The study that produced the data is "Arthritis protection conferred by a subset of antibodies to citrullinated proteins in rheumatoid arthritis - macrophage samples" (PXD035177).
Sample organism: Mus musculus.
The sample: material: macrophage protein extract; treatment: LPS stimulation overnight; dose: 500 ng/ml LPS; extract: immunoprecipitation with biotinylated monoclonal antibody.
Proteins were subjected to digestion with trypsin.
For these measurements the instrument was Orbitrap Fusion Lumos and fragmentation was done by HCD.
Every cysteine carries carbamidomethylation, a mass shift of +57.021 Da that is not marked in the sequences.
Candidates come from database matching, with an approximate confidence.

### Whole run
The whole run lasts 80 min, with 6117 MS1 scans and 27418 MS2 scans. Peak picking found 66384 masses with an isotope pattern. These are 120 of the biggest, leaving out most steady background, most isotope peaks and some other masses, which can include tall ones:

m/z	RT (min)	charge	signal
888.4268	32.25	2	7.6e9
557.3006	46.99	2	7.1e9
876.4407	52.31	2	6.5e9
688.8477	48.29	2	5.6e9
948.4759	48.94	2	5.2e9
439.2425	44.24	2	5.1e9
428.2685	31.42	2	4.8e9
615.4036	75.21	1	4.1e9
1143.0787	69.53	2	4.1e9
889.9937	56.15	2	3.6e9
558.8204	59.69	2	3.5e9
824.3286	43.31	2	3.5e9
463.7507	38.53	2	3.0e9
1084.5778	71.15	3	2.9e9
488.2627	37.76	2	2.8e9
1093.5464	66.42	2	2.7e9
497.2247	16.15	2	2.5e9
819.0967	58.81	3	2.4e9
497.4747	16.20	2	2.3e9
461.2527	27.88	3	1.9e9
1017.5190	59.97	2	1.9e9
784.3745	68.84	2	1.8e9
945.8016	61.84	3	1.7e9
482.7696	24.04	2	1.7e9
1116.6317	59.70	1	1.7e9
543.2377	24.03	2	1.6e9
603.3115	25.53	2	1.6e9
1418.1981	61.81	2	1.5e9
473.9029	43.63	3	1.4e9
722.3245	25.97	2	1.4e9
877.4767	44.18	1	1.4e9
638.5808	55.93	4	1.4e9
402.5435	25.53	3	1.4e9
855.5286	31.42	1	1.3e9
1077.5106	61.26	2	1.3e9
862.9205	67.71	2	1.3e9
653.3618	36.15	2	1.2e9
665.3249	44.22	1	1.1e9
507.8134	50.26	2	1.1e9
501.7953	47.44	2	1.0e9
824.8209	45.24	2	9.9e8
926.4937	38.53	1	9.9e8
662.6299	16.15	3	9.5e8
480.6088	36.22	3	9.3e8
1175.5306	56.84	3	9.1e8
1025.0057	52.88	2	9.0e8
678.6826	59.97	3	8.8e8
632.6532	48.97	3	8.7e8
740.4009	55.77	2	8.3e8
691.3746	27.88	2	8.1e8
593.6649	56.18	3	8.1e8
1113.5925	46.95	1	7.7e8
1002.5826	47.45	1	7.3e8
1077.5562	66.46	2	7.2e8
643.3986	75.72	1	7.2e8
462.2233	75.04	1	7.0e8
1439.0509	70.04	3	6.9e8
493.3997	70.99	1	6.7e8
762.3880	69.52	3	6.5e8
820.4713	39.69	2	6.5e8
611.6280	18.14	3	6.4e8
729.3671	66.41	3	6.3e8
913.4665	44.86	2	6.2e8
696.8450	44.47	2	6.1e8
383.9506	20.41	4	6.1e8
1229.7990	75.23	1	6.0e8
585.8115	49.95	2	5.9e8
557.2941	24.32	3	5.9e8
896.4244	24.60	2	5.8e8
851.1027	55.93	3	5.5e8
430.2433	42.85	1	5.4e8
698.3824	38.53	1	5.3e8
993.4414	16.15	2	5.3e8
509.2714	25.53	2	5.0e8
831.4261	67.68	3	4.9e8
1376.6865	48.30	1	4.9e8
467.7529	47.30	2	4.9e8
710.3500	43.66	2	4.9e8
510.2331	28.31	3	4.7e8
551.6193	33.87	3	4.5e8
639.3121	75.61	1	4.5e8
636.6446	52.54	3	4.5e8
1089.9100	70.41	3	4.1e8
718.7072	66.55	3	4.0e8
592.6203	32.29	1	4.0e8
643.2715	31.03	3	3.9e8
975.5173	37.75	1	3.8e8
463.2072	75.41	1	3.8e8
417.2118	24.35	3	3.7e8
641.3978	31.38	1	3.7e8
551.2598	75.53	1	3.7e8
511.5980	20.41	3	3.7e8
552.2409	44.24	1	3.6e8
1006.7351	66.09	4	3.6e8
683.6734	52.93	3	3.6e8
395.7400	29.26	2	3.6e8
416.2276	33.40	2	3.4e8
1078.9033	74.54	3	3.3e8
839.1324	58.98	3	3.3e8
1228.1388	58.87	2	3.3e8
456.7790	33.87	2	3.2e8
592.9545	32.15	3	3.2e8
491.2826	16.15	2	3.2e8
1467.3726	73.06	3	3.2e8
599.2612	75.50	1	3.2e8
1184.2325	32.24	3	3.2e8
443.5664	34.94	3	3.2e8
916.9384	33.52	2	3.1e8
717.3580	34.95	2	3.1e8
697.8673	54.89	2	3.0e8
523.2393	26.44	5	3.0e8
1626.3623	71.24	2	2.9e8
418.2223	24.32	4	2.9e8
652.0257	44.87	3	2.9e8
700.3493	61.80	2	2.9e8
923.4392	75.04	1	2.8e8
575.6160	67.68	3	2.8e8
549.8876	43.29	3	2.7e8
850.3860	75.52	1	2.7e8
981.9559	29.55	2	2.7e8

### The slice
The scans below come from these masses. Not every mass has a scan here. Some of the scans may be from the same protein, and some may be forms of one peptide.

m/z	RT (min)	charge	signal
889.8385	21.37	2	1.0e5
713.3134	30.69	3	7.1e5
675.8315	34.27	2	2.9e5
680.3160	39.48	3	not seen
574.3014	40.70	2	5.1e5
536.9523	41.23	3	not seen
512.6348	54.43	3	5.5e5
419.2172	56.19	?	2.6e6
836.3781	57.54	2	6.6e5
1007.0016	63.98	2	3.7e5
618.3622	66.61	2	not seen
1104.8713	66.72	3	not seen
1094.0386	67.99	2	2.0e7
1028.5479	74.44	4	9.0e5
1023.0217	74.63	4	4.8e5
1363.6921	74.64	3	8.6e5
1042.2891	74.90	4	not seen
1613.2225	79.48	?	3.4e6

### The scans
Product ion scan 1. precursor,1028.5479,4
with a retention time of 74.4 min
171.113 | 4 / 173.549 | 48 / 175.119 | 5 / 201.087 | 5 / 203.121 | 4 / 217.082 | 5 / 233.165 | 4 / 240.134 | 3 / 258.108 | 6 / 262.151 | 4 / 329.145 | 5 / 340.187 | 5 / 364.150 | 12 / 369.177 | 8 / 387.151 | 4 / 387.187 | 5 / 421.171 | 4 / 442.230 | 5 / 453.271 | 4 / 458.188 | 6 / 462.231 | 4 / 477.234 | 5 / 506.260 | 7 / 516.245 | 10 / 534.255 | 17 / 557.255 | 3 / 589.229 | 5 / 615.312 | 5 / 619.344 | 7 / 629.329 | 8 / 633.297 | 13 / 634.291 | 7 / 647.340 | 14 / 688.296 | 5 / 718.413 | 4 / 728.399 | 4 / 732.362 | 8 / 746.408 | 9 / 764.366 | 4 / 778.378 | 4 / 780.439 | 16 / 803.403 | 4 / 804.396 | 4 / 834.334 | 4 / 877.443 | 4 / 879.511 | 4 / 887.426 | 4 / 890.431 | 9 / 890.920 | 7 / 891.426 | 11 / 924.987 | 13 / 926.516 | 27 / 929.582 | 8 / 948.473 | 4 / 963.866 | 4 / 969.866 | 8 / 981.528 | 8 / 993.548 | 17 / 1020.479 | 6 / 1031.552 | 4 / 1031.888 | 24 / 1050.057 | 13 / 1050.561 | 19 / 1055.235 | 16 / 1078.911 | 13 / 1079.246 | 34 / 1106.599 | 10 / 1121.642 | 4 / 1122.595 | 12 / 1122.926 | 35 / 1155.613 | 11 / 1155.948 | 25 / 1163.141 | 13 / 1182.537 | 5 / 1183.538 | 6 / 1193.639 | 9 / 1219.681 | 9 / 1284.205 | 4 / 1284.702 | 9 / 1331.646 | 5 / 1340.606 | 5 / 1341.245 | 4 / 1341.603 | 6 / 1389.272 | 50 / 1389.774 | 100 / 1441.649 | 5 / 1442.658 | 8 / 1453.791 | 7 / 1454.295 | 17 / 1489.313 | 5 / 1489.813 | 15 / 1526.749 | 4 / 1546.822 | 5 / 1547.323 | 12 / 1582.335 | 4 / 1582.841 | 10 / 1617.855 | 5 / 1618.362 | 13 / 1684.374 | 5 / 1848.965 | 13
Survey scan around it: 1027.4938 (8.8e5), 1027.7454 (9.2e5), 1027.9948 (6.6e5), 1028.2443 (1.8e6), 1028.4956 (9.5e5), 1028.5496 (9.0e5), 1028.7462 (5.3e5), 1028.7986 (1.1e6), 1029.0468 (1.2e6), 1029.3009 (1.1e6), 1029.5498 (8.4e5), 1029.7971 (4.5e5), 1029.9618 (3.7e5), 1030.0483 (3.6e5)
Peptide: GISEFIVMAADAEPLEIILHLPLLCEDKNVPYVFVR (prob. 99%)
Assignments:
m/z 171.11: b2
m/z 175.12: y1
m/z 240.13: b3-H2O
m/z 258.11: internal AAD
m/z 329.15: internal AADA
m/z 340.19: internal EPL
m/z 364.15: internal SEF
m/z 369.18: b4-H2O
m/z 387.15: internal ADAE
m/z 387.19: b4
m/z 453.27: internal PLEI
m/z 477.23: internal ISEF
m/z 506.26: a5
m/z 516.25: b5-H2O
m/z 534.26: b5
m/z 619.34: a6
m/z 629.33: b6-H2O
m/z 647.34: b6
m/z 718.41: a7
m/z 728.40: b7-H2O
m/z 746.41: b7
m/z 780.44: y6
m/z 877.44: b8
m/z 879.51: y7
m/z 924.99: y15^2+
m/z 926.52: y23^3+
m/z 981.53: y16^2+
m/z 993.55: y8
m/z 1031.55: y26^3+
m/z 1050.06: y17^2+
m/z 1050.56: y17^2+ isotope
m/z 1055.24: y27^3+
m/z 1078.91: y28^3+
m/z 1079.25: y28^3+ isotope
m/z 1106.60: y18^2+
m/z 1121.64: y9
m/z 1122.60: y29^3+
m/z 1122.93: y29^3+ isotope
m/z 1155.61: y30^3+
m/z 1155.95: y30^3+ isotope
m/z 1163.14: y19^2+
m/z 1219.68: y20^2+
m/z 1284.21: y21^2+
m/z 1284.70: b24-H2O^2+
m/z 1389.27: y23^2+
m/z 1389.77: y23^2+ isotope
m/z 1453.79: y24^2+
m/z 1454.30: y24^2+ isotope
m/z 1489.31: y25^2+
m/z 1489.81: y25^2+ isotope
m/z 1526.75: b15-H2O
m/z 1546.82: y26^2+
m/z 1547.32: y26^2+ isotope
m/z 1582.34: y27^2+
m/z 1582.84: y27^2+ isotope
m/z 1617.86: y28^2+
m/z 1618.36: y28^2+ isotope
m/z 1848.97: y15

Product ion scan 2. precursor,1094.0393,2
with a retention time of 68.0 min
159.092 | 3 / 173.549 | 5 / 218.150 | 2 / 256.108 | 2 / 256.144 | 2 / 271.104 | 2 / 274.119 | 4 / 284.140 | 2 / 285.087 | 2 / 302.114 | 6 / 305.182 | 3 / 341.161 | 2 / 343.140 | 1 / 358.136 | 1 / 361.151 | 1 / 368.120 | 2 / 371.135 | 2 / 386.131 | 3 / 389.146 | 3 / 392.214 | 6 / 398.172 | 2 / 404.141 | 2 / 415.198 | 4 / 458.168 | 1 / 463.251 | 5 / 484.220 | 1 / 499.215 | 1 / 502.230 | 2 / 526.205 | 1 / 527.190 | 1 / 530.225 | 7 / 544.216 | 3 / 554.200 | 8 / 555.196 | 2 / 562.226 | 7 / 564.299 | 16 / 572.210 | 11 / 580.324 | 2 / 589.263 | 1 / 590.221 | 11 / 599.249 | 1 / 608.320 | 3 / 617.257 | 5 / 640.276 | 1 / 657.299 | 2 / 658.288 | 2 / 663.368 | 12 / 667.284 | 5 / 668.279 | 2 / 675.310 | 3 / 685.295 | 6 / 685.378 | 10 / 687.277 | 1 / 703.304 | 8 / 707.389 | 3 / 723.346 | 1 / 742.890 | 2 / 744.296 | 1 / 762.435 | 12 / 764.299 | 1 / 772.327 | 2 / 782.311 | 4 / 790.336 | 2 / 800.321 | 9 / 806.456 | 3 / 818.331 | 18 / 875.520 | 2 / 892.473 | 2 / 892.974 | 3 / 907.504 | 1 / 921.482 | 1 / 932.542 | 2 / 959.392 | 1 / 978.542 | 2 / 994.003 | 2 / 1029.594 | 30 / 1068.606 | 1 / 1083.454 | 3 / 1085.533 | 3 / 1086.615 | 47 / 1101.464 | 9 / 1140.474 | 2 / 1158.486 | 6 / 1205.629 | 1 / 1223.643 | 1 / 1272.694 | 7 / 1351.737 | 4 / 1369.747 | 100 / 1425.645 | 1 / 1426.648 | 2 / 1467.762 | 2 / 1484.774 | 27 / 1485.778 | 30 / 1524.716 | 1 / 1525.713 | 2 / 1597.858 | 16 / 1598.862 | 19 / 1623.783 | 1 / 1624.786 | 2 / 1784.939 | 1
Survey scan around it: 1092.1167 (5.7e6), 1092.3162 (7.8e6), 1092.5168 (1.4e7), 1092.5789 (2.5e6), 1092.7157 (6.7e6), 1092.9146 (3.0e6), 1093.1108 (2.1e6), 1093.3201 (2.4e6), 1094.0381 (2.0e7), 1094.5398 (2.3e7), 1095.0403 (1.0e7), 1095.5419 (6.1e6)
Peptide: unknown

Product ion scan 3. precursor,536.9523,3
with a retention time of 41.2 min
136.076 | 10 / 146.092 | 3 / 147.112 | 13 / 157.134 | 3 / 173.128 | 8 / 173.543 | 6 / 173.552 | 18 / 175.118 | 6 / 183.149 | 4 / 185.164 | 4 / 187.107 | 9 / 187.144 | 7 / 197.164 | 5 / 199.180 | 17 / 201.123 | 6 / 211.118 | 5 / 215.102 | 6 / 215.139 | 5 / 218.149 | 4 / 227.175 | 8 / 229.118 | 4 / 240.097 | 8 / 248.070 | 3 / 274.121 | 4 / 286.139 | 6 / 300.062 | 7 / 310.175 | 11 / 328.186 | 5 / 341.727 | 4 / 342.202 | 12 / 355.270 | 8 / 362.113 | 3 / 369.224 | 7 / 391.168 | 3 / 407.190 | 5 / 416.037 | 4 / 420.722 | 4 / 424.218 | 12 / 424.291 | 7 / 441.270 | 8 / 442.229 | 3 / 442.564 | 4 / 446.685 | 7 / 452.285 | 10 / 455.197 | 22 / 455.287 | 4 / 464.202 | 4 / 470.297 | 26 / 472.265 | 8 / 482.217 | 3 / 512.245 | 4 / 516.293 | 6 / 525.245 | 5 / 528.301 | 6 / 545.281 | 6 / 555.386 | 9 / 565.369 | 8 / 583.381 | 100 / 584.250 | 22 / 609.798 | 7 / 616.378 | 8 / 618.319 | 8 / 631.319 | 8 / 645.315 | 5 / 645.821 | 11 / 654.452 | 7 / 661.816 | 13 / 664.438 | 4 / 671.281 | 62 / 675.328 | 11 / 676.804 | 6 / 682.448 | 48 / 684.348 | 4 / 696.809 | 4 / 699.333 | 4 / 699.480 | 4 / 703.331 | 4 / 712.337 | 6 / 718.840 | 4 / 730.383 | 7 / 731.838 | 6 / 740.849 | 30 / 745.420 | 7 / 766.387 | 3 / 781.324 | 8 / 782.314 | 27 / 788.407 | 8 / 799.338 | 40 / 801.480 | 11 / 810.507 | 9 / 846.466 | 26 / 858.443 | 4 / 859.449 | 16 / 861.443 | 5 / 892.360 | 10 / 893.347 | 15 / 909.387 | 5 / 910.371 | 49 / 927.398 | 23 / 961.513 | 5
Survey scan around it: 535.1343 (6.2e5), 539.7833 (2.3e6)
Peptide: KLLDLVQQSCNYK (prob. 99%)
Assignments:
m/z 136.08: imm(Y)
m/z 147.11: y1
m/z 199.18: internal LL-CO
m/z 201.12: internal LD-CO
m/z 227.18: internal LL
m/z 229.12: internal LD
m/z 248.07: internal SC
m/z 310.18: y2
m/z 328.19: internal DLV
m/z 341.73: b6^2+
m/z 342.20: internal LLD
m/z 355.27: b3
m/z 362.11: internal SCN
m/z 391.17: y6-H2O^2+
m/z 407.19: y3-NH3
m/z 424.22: y3
m/z 441.27: internal LDLV
m/z 452.29: b4-H2O
m/z 455.20: y7-H2O^2+
m/z 455.29: internal LLDL
m/z 464.20: y7^2+
m/z 470.30: b4
m/z 555.39: a5
m/z 565.37: b5-H2O
m/z 583.38: b5
m/z 584.25: y4
m/z 654.45: a6
m/z 664.44: b6-H2O
m/z 671.28: y5
m/z 675.33: y11-H2O^2+
m/z 682.45: b6
m/z 781.32: y6-H2O
m/z 782.31: y6-NH3
m/z 799.34: y6
m/z 810.51: b7
m/z 909.39: y7-H2O
m/z 910.37: y7-NH3
m/z 927.40: y7

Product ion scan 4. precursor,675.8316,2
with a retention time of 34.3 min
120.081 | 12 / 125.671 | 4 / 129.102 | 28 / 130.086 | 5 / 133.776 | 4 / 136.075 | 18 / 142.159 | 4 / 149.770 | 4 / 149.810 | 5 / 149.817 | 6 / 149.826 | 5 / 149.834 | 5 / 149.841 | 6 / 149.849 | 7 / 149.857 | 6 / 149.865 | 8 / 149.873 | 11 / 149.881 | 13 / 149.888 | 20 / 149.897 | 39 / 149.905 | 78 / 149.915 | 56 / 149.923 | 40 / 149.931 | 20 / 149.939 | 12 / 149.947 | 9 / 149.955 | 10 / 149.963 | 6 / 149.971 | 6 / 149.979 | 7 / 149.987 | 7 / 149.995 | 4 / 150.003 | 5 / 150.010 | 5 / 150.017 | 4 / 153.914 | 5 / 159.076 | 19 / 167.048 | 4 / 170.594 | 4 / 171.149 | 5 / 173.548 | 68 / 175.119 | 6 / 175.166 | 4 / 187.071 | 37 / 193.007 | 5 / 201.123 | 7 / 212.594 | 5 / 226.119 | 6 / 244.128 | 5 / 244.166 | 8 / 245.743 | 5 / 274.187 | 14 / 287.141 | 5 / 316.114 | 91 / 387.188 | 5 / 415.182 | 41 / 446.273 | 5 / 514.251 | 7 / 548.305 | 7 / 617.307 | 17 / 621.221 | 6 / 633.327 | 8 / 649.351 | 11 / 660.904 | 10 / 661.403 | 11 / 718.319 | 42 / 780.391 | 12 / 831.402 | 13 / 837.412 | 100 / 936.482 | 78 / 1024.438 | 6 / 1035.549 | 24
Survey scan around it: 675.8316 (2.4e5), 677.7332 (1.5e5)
Peptide: DAEVVGMTTTGAAK (prob. 99%)
Assignments:
m/z 129.10: y1-H2O
m/z 130.09: y1-NH3
m/z 159.08: a2
m/z 187.07: b2
m/z 201.12: y2-NH3
m/z 316.11: b3
m/z 387.19: a4
m/z 415.18: b4
m/z 514.25: b5
m/z 548.31: y6
m/z 649.35: y7
m/z 780.39: y8
m/z 837.41: y9
m/z 936.48: y10
m/z 1035.55: y11

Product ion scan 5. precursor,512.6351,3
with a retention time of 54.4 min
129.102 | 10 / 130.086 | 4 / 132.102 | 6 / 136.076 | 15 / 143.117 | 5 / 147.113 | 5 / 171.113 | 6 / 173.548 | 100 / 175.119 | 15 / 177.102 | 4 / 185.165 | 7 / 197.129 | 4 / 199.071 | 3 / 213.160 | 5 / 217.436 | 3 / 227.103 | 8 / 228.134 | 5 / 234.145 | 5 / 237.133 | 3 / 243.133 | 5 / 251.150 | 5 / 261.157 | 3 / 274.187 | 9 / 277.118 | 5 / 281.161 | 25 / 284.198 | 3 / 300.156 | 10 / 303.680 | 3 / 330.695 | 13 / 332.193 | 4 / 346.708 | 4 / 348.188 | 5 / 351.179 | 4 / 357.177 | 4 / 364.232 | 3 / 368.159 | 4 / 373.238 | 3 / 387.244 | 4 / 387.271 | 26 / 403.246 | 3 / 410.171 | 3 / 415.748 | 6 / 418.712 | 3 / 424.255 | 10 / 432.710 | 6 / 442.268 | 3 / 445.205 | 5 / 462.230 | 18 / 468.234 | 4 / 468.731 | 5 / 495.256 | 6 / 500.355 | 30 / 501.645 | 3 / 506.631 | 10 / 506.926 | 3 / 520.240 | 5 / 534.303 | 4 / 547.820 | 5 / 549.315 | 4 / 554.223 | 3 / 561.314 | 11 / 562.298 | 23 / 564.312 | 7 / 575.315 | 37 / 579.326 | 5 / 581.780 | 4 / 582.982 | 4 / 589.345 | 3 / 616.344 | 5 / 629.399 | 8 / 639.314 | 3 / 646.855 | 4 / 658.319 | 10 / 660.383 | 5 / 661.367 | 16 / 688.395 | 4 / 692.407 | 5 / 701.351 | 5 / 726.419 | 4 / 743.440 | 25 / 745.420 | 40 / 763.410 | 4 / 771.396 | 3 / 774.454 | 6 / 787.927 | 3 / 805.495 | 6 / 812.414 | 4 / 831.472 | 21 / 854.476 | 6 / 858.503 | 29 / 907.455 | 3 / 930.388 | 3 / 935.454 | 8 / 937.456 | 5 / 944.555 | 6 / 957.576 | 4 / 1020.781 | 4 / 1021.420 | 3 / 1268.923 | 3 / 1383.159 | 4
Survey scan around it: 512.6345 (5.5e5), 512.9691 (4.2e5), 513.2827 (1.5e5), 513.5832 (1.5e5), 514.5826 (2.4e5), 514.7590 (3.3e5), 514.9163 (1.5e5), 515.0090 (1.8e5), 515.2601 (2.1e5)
Peptide: QSILHVLGILNNSK (prob. 99%)
Assignments:
m/z 129.10: y1-H2O
m/z 130.09: y1-NH3
m/z 147.11: y1
m/z 199.07: b2-NH3
m/z 234.15: y2
m/z 281.16: b5-H2O^2+
m/z 284.20: internal LGI
m/z 330.70: b6-H2O^2+
m/z 348.19: y3
m/z 364.23: internal ILH
m/z 403.25: y11^3+
m/z 415.75: b8-H2O^2+
m/z 424.26: b4-H2O
m/z 442.27: b4
m/z 445.21: y4-NH3
m/z 462.23: y4
m/z 506.63: prec-H2O^3+
m/z 547.82: y10^2+
m/z 561.31: b5-H2O
m/z 562.30: b5-NH3
m/z 575.32: y5
m/z 579.33: b5
m/z 660.38: b6-H2O
m/z 661.37: b6-NH3
m/z 688.40: y6
m/z 745.42: y7
m/z 774.45: b7-NH3
m/z 831.47: b8-NH3
m/z 858.50: y8
m/z 944.56: b9-NH3
m/z 957.58: y9

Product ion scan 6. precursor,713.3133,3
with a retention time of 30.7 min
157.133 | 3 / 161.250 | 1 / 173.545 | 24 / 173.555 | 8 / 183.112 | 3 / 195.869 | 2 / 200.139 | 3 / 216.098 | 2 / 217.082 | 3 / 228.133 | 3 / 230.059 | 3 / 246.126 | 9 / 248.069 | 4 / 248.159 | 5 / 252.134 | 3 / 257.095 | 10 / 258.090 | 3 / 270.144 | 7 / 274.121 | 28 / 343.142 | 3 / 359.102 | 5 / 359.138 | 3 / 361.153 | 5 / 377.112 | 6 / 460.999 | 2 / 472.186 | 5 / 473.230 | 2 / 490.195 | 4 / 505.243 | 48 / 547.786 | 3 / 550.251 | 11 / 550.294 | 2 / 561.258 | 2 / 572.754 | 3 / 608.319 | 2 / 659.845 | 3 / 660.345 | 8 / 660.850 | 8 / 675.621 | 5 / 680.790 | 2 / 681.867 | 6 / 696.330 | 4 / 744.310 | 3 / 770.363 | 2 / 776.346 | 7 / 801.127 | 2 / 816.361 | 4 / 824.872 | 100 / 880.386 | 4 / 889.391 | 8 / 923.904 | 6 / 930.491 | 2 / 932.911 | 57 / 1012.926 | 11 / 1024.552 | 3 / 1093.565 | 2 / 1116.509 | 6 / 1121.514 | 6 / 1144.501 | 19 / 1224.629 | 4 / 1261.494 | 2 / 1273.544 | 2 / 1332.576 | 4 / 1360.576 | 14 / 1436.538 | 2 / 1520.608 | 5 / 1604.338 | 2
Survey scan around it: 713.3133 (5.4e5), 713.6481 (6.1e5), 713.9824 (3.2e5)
Peptide: LCSEPCNRPPCYVPCTK (prob. 99%)
Assignments:
m/z 217.08: internal SE
m/z 230.06: internal CS-H2O
m/z 246.13: a2
m/z 248.07: internal CS
m/z 248.16: y2
m/z 258.09: internal PC
m/z 274.12: b2
m/z 343.14: b3-H2O
m/z 359.10: internal CSE-H2O
m/z 359.14: internal PCT
m/z 361.15: b3
m/z 377.11: internal CSE
m/z 472.19: b4-H2O
m/z 490.20: b4
m/z 505.24: y4
m/z 561.26: y9^2+
m/z 675.62: y16^3+
m/z 696.33: y11^2+
m/z 776.35: y12^2+
m/z 816.36: y13-NH3^2+
m/z 824.87: y13^2+
m/z 880.39: y14-H2O^2+
m/z 889.39: y14^2+
m/z 923.90: y15-H2O^2+
m/z 932.91: y15^2+
m/z 1012.93: y16^2+
m/z 1121.51: y9

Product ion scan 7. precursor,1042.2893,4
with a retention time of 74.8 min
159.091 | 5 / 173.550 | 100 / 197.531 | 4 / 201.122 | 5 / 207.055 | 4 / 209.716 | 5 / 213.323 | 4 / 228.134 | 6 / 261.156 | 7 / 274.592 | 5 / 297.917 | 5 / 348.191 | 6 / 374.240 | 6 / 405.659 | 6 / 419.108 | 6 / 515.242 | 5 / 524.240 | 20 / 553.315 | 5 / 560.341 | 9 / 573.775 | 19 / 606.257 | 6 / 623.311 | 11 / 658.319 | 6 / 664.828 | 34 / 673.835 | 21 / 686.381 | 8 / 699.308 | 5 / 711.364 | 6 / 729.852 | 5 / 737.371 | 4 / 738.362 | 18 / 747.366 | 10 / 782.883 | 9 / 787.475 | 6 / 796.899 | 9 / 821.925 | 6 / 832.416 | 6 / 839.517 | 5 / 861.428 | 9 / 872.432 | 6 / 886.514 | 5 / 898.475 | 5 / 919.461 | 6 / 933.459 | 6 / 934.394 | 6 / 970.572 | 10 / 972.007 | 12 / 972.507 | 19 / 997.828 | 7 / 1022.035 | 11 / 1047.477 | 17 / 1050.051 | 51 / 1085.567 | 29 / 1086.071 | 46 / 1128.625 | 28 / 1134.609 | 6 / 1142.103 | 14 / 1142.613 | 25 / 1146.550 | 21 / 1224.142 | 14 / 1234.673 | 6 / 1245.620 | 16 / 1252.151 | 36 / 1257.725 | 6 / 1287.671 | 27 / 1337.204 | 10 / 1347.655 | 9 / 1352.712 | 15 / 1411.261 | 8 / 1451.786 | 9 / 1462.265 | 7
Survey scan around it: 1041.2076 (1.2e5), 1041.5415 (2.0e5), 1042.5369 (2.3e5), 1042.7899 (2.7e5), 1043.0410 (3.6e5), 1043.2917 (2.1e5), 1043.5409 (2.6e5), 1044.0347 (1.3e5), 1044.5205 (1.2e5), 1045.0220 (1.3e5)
Peptide: SECTKAEQLVVTFVAGYIAGVFCAIVSHPADSVVSVLNK (prob. 99%)
Assignments:
m/z 201.12: internal VT
m/z 228.13: internal LN
m/z 261.16: y2
m/z 348.19: internal VTF
m/z 374.24: y3
m/z 515.24: b9-H2O^2+
m/z 524.24: b9^2+
m/z 560.34: y5
m/z 573.78: b10^2+
m/z 606.26: b5
m/z 623.31: b11^2+
m/z 664.83: b12-H2O^2+
m/z 673.84: b12^2+
m/z 738.36: b13-H2O^2+
m/z 747.37: b13^2+
m/z 796.90: b14^2+
m/z 832.42: b15^2+
m/z 898.48: y17^2+
m/z 933.46: b17-H2O^2+
m/z 934.39: b8
m/z 972.01: y18^2+
m/z 972.51: y18^2+ isotope
m/z 1047.48: b9
m/z 1050.05: y20^2+
m/z 1085.57: y21^2+
m/z 1086.07: y21^2+ isotope
m/z 1128.63: y11
m/z 1142.10: y22^2+
m/z 1142.61: y22^2+ isotope
m/z 1146.55: b10
m/z 1245.62: b11
m/z 1252.15: y24^2+
m/z 1287.67: y25^2+
m/z 1337.20: y26^2+
m/z 1352.71: y13
m/z 1451.79: y14

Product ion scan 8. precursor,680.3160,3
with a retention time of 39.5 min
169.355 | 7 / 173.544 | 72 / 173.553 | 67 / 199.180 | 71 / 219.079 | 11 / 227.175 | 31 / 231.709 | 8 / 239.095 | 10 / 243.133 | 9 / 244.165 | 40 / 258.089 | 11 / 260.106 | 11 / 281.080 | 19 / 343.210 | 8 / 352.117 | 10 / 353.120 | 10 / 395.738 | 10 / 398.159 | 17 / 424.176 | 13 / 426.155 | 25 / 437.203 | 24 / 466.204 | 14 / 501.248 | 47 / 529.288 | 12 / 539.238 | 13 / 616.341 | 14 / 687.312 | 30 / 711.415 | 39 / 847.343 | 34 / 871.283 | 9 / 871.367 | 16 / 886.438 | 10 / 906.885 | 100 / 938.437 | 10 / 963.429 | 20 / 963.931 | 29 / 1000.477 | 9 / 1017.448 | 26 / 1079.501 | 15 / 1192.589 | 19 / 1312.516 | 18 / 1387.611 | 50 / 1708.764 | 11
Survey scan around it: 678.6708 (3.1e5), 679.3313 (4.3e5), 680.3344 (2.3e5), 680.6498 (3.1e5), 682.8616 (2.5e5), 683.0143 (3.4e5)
Peptide: LLACGHPCIGLCGEPCPK (prob. 99%)
Assignments:
m/z 199.18: a2
m/z 227.18: b2
m/z 244.17: y2
m/z 258.09: internal PC
m/z 424.18: y7^2+
m/z 426.16: internal ACGH
m/z 501.25: y4
m/z 687.31: y6
m/z 847.34: y7
m/z 871.37: y15^2+
m/z 906.89: y16^2+
m/z 963.43: y17^2+
m/z 963.93: y17^2+ isotope
m/z 1017.45: y9
m/z 1079.50: b10
m/z 1192.59: b11
m/z 1387.61: y12

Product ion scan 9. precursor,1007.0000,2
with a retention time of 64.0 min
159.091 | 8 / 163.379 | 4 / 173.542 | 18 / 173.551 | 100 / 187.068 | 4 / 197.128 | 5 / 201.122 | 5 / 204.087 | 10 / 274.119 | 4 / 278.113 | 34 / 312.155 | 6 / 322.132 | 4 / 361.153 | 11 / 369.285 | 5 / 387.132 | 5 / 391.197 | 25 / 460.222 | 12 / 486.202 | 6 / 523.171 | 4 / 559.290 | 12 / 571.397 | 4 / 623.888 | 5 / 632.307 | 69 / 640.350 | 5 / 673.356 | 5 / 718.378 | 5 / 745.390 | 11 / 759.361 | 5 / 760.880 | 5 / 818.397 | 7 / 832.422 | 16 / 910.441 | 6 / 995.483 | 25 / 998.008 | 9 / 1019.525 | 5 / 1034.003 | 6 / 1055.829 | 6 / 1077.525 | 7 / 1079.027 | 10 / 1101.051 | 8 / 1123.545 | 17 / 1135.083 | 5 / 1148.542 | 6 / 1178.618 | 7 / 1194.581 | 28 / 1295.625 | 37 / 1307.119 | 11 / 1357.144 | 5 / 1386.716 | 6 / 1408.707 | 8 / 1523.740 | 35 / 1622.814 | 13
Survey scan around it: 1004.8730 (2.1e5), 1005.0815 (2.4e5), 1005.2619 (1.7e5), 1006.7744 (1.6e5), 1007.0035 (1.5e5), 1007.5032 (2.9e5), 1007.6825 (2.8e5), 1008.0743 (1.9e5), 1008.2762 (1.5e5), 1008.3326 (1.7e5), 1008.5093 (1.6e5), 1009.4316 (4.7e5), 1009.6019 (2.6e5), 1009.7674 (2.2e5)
Peptide: YNLVDLTAQYSLPCEVK (prob. 99%)
Assignments:
m/z 201.12: internal SL
m/z 278.11: b2
m/z 387.13: internal PCE
m/z 391.20: b3
m/z 486.20: internal PCEV
m/z 632.31: y5
m/z 718.38: b6
m/z 745.39: y6
m/z 832.42: y7
m/z 995.48: y8
m/z 1123.55: y9
m/z 1194.58: y10
m/z 1295.63: y11
m/z 1408.71: y12
m/z 1523.74: y13
m/z 1622.81: y14

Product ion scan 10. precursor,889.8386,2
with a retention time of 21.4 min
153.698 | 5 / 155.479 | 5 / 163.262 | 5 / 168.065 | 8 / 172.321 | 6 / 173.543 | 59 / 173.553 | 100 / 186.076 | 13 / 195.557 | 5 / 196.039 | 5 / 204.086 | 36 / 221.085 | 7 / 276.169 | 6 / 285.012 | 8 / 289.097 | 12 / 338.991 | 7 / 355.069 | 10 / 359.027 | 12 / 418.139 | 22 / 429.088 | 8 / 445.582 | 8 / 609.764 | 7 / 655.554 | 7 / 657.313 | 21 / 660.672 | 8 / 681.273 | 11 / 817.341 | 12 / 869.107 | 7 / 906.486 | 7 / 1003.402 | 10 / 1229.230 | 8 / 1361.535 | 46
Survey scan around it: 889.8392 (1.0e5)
Peptide: CQEPCTGECPPCQR (prob. 90%)
Assignments:
m/z 289.10: b2
m/z 418.14: b3
m/z 657.31: y5
m/z 681.27: y11^2+
m/z 817.34: y6
m/z 1003.40: y8
m/z 1361.54: y11

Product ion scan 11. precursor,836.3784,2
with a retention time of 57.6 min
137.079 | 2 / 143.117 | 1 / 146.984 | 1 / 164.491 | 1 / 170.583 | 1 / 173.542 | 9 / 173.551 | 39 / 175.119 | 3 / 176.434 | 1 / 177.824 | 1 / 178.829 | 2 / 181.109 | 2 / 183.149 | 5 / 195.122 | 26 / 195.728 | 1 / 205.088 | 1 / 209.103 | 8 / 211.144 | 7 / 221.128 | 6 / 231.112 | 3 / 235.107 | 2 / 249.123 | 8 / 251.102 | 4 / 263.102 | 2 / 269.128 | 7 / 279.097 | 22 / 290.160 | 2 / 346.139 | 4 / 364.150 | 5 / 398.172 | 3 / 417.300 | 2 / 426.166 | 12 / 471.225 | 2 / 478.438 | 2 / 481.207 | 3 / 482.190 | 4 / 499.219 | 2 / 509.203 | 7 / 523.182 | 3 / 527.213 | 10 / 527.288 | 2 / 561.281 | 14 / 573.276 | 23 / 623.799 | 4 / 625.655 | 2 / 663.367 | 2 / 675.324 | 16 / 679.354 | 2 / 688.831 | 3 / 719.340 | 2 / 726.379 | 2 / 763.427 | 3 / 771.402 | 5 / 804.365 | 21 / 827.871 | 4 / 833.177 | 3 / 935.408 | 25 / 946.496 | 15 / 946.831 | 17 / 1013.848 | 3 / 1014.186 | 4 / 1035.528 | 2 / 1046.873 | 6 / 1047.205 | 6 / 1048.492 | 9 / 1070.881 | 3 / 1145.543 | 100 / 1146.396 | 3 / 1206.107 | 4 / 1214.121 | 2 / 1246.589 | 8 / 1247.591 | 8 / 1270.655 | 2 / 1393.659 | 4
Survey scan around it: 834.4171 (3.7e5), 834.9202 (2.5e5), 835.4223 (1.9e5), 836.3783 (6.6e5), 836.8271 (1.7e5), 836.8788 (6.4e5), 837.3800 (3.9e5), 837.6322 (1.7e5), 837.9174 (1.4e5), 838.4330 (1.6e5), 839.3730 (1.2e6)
Peptide: YDFTPLMENPSAMR (prob. 99%)
Assignments:
m/z 175.12: y1
m/z 183.15: internal PL-CO
m/z 211.14: internal PL
m/z 221.13: internal FT-CO
m/z 231.11: internal FT-H2O
m/z 235.11: internal DF-CO
m/z 249.12: internal FT
m/z 251.10: a2
m/z 263.10: internal DF
m/z 279.10: b2
m/z 346.14: internal DFT-H2O
m/z 364.15: internal DFT
m/z 398.17: a3
m/z 426.17: b3
m/z 471.23: internal PLME
m/z 499.22: a4
m/z 509.20: b4-H2O
m/z 527.21: b4
m/z 561.28: y5
m/z 573.28: y10^2+
m/z 623.80: y11^2+
m/z 675.32: y6
m/z 719.34: b6-H2O
m/z 804.37: y7
m/z 827.87: prec-NH3^2+
m/z 935.41: y8
m/z 1048.49: y9
m/z 1145.54: y10
m/z 1246.59: y11
m/z 1247.59: y11 isotope
m/z 1393.66: y12

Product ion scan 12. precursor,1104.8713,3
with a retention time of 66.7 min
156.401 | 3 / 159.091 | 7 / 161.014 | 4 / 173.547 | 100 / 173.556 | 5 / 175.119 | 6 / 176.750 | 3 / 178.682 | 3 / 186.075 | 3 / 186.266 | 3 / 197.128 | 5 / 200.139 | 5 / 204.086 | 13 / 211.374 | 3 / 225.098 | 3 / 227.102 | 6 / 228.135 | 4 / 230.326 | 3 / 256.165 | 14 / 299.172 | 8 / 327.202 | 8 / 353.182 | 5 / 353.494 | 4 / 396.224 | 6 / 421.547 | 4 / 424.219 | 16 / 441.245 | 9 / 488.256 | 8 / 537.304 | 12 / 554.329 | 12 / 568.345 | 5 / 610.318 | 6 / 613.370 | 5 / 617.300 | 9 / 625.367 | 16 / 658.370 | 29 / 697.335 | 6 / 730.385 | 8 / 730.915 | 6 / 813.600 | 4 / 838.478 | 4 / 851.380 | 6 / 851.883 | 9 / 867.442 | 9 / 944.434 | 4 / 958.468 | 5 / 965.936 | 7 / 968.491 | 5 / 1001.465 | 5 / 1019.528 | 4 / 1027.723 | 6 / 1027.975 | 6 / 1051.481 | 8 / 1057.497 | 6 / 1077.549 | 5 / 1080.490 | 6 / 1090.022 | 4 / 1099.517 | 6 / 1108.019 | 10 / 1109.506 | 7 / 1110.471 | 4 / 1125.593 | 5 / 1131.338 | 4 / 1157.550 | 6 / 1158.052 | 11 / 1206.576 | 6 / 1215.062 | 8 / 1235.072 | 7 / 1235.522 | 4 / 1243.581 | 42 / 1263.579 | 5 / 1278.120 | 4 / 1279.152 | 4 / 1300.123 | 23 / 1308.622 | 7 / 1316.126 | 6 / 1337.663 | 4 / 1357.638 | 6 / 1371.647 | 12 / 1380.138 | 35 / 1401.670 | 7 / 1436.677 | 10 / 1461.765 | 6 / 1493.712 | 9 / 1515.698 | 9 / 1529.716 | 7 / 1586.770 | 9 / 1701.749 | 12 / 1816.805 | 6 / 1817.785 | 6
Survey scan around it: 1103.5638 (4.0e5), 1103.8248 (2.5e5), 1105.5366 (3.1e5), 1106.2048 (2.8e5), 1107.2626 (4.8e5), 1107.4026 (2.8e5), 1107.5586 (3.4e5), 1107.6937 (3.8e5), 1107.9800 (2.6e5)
Peptide: no peptide assigned

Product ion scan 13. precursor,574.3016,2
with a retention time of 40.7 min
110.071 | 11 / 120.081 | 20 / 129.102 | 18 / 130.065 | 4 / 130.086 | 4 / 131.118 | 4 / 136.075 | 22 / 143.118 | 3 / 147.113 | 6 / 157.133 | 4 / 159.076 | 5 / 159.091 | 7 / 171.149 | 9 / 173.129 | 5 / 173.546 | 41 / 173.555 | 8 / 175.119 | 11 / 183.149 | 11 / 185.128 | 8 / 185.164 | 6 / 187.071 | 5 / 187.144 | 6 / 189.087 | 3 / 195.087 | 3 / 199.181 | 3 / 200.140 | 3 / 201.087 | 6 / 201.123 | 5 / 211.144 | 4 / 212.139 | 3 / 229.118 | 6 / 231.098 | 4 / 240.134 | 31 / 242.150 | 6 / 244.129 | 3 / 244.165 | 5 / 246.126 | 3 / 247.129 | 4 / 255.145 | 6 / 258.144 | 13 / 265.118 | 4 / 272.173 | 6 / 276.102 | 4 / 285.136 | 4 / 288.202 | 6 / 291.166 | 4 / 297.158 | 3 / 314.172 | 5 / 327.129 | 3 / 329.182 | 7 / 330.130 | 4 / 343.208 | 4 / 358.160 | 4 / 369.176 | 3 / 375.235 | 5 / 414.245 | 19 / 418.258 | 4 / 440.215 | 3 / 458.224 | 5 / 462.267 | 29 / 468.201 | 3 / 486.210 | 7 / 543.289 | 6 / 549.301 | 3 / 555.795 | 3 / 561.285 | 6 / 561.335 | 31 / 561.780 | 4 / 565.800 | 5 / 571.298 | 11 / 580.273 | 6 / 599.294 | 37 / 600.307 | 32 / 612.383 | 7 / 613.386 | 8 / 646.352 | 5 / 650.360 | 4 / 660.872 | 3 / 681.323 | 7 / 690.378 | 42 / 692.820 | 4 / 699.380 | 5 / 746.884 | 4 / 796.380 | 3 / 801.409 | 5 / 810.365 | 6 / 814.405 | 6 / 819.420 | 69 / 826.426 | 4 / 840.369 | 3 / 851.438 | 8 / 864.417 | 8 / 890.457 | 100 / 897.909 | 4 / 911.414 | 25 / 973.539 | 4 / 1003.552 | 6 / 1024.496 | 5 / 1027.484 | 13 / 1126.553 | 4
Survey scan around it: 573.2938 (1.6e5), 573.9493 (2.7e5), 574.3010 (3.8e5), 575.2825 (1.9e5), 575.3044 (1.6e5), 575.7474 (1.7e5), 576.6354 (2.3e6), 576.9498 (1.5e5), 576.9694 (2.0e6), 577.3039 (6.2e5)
Peptide: GSIAEEVSSIR (prob. 99%)
Assignments:
m/z 175.12: y1
m/z 240.13: b3-H2O
m/z 258.14: b3
m/z 288.20: y2
m/z 314.17: internal IAE
m/z 329.18: b4
m/z 330.13: internal AEE
m/z 358.16: internal EEV
m/z 375.24: y3
m/z 440.22: b5-H2O
m/z 458.22: b5
m/z 462.27: y4
m/z 561.34: y5
m/z 690.38: y6
m/z 801.41: y7-H2O
m/z 819.42: y7
m/z 890.46: y8
Further peaks fit a co-eluting peptide: KHPDADSLYVEEVDVGEAAPR, 4+, precursor 575.03. Ions: y2 272.17, y3 343.21, y4 414.25, y5 543.29, y6 600.31, y7 699.38, y8 814.41, b8 864.42, b9 1027.48, b10 1126.55

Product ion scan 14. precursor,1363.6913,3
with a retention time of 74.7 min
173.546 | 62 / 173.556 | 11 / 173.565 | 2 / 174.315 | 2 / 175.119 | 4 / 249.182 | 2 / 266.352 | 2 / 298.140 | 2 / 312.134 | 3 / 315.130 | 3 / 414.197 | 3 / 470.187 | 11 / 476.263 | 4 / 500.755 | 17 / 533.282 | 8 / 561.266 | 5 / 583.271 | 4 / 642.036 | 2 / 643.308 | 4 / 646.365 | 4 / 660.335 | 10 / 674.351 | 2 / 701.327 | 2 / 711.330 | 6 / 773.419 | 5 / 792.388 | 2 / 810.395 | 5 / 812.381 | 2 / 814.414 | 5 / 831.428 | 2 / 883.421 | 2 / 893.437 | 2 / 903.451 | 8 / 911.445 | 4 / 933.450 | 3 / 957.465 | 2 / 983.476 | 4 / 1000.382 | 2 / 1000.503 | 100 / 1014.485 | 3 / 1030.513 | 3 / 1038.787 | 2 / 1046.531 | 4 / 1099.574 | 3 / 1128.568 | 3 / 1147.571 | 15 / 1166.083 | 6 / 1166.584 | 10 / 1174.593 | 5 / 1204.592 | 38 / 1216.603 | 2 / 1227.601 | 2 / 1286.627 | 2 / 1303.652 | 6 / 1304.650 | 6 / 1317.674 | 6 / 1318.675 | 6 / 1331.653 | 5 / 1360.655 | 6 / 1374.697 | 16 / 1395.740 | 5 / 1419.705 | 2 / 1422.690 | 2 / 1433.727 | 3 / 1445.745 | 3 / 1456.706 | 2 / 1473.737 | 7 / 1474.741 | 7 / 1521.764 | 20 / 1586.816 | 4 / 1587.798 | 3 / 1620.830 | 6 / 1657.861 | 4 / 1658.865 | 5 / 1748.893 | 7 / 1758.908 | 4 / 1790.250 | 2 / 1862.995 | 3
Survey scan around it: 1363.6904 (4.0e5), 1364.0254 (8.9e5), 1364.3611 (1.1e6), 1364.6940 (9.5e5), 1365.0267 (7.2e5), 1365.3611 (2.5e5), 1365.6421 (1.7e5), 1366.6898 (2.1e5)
Peptide: FVNEAVLCLQEGILATPAEGDIGAVFGLGFPPCLGGPFR (prob. 99%)
Assignments:
m/z 175.12: y1
m/z 298.14: internal PAE
m/z 315.13: internal NEA
m/z 414.20: internal VNEA
m/z 470.19: internal PAEGD
m/z 476.26: y4
m/z 500.76: y9^2+
m/z 533.28: y5
m/z 561.27: b5
m/z 583.27: internal PAEGDI
m/z 643.31: b6-NH3
m/z 646.37: y6
m/z 660.34: b6
m/z 773.42: b7
m/z 903.45: y8
m/z 933.45: b8
m/z 983.48: y9-NH3
m/z 1000.50: y9
m/z 1046.53: b9
m/z 1147.57: y10
m/z 1166.08: y23^2+
m/z 1166.58: y23^2+ isotope
m/z 1174.59: b10
m/z 1204.59: y11
m/z 1216.60: y24^2+
m/z 1317.67: y12
m/z 1318.68: y12 isotope
m/z 1360.66: b12
m/z 1374.70: y13
m/z 1445.75: a13
m/z 1456.71: b13-NH3
m/z 1473.74: b13
m/z 1474.74: b13 isotope
m/z 1521.76: y14
m/z 1586.82: b14
m/z 1620.83: y15
m/z 1657.86: b15
m/z 1658.87: b15 isotope
m/z 1748.89: y17
m/z 1758.91: b16

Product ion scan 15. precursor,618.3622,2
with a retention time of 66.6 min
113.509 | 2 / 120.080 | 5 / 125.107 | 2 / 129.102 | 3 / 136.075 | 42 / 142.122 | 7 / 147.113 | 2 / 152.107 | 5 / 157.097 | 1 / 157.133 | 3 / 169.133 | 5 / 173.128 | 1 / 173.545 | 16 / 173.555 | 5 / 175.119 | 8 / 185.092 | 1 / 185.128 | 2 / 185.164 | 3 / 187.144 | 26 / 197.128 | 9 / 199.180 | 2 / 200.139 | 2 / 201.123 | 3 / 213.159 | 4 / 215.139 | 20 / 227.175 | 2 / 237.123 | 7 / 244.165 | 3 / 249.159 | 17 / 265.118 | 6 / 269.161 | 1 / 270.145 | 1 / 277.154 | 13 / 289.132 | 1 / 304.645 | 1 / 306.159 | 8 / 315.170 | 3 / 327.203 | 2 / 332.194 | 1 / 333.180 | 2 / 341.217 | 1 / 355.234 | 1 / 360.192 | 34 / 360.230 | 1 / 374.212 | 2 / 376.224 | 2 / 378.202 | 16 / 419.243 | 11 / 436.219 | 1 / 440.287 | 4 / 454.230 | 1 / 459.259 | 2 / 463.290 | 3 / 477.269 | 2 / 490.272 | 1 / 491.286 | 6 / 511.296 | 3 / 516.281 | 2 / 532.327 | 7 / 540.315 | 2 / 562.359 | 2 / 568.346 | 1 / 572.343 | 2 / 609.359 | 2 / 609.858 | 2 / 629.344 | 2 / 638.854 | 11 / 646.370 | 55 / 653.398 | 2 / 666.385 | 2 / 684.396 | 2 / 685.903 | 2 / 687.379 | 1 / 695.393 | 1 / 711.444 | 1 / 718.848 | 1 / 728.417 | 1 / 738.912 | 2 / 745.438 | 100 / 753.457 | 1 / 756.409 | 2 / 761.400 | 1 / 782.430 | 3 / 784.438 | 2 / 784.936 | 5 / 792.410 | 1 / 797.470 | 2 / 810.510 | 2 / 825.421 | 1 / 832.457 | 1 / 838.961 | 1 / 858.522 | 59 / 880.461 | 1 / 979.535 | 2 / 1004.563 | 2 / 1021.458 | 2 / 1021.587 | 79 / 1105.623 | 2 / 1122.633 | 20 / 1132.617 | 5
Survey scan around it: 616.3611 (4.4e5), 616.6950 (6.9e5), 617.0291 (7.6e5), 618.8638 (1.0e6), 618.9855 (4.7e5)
Peptide: LTYLVNLLMR (prob. 99%)
Assignments:
m/z 136.08: imm(Y)
m/z 175.12: y1
m/z 185.16: internal LV-CO
m/z 187.14: a2
m/z 197.13: b2-H2O
m/z 199.18: internal LL-CO
m/z 213.16: internal LV
m/z 215.14: b2
m/z 227.18: internal LL
m/z 237.12: internal TY-CO
m/z 249.16: internal YL-CO
m/z 265.12: internal TY
m/z 277.15: internal YL
m/z 289.13: y2-NH3
m/z 306.16: y2
m/z 327.20: internal LVN
m/z 341.22: internal NLL
m/z 360.19: b3-H2O
m/z 376.22: internal YLV
m/z 378.20: b3
m/z 419.24: y3
m/z 440.29: internal LVNL
m/z 463.29: a4
m/z 477.27: internal TYLV
m/z 491.29: b4
m/z 511.30: y8^2+
m/z 532.33: y4
m/z 572.34: b5-H2O
m/z 609.36: prec-H2O^2+
m/z 609.86: prec-H2O^2+ isotope
m/z 629.34: y5-NH3
m/z 646.37: y5
m/z 728.42: y6-NH3
m/z 745.44: y6
m/z 858.52: y7
m/z 1004.56: y8-NH3
m/z 1021.59: y8
m/z 1122.63: y9

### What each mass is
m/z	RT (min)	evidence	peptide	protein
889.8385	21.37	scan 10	CQEPCTGECPPCQR	Znfx1
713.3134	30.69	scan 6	LCSEPCNRPPCYVPCTK	Znfx1
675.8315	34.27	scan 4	DAEVVGMTTTGAAK	Znfx1
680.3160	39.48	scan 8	LLACGHPCIGLCGEPCPK	Znfx1
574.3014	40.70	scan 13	GSIAEEVSSIR	Znfx1
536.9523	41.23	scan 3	KLLDLVQQSCNYK	Snu13
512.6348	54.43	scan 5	QSILHVLGILNNSK	Znfx1
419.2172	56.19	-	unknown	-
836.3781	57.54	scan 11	YDFTPLMENPSAMR	Znfx1
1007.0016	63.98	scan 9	YNLVDLTAQYSLPCEVK	Themis2
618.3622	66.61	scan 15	LTYLVNLLMR	Znfx1
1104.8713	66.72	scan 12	unknown	-
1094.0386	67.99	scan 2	unknown	-
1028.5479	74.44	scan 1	GISEFIVMAADAEPLEIILHLPLLCEDKNVPYVFVR	Snu13
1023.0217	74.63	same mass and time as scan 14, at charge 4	FVNEAVLCLQEGILATPAEGDIGAVFGLGFPPCLGGPFR	Hadha
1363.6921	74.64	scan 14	FVNEAVLCLQEGILATPAEGDIGAVFGLGFPPCLGGPFR	Hadha
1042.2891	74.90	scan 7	SECTKAEQLVVTFVAGYIAGVFCAIVSHPADSVVSVLNK	Slc25a3
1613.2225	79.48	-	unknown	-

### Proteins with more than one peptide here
- Scans 1 and 3: 2 peptides of NHP2-like protein 1 (Snu13, Q9D0T1). These scans cover residues 21-33 and 49-84 of its 128 residues.
- Scans 4, 5, 6, 8, 10, 11, 13 and 15: 8 peptides of NFX1-type zinc finger-containing protein 1 (Znfx1, Q8R151). These scans cover residues 195-208, 548-561, 970-983, 1467-1480, 1518-1552, 1755-1764 and 1773-1783 of its 1909 residues.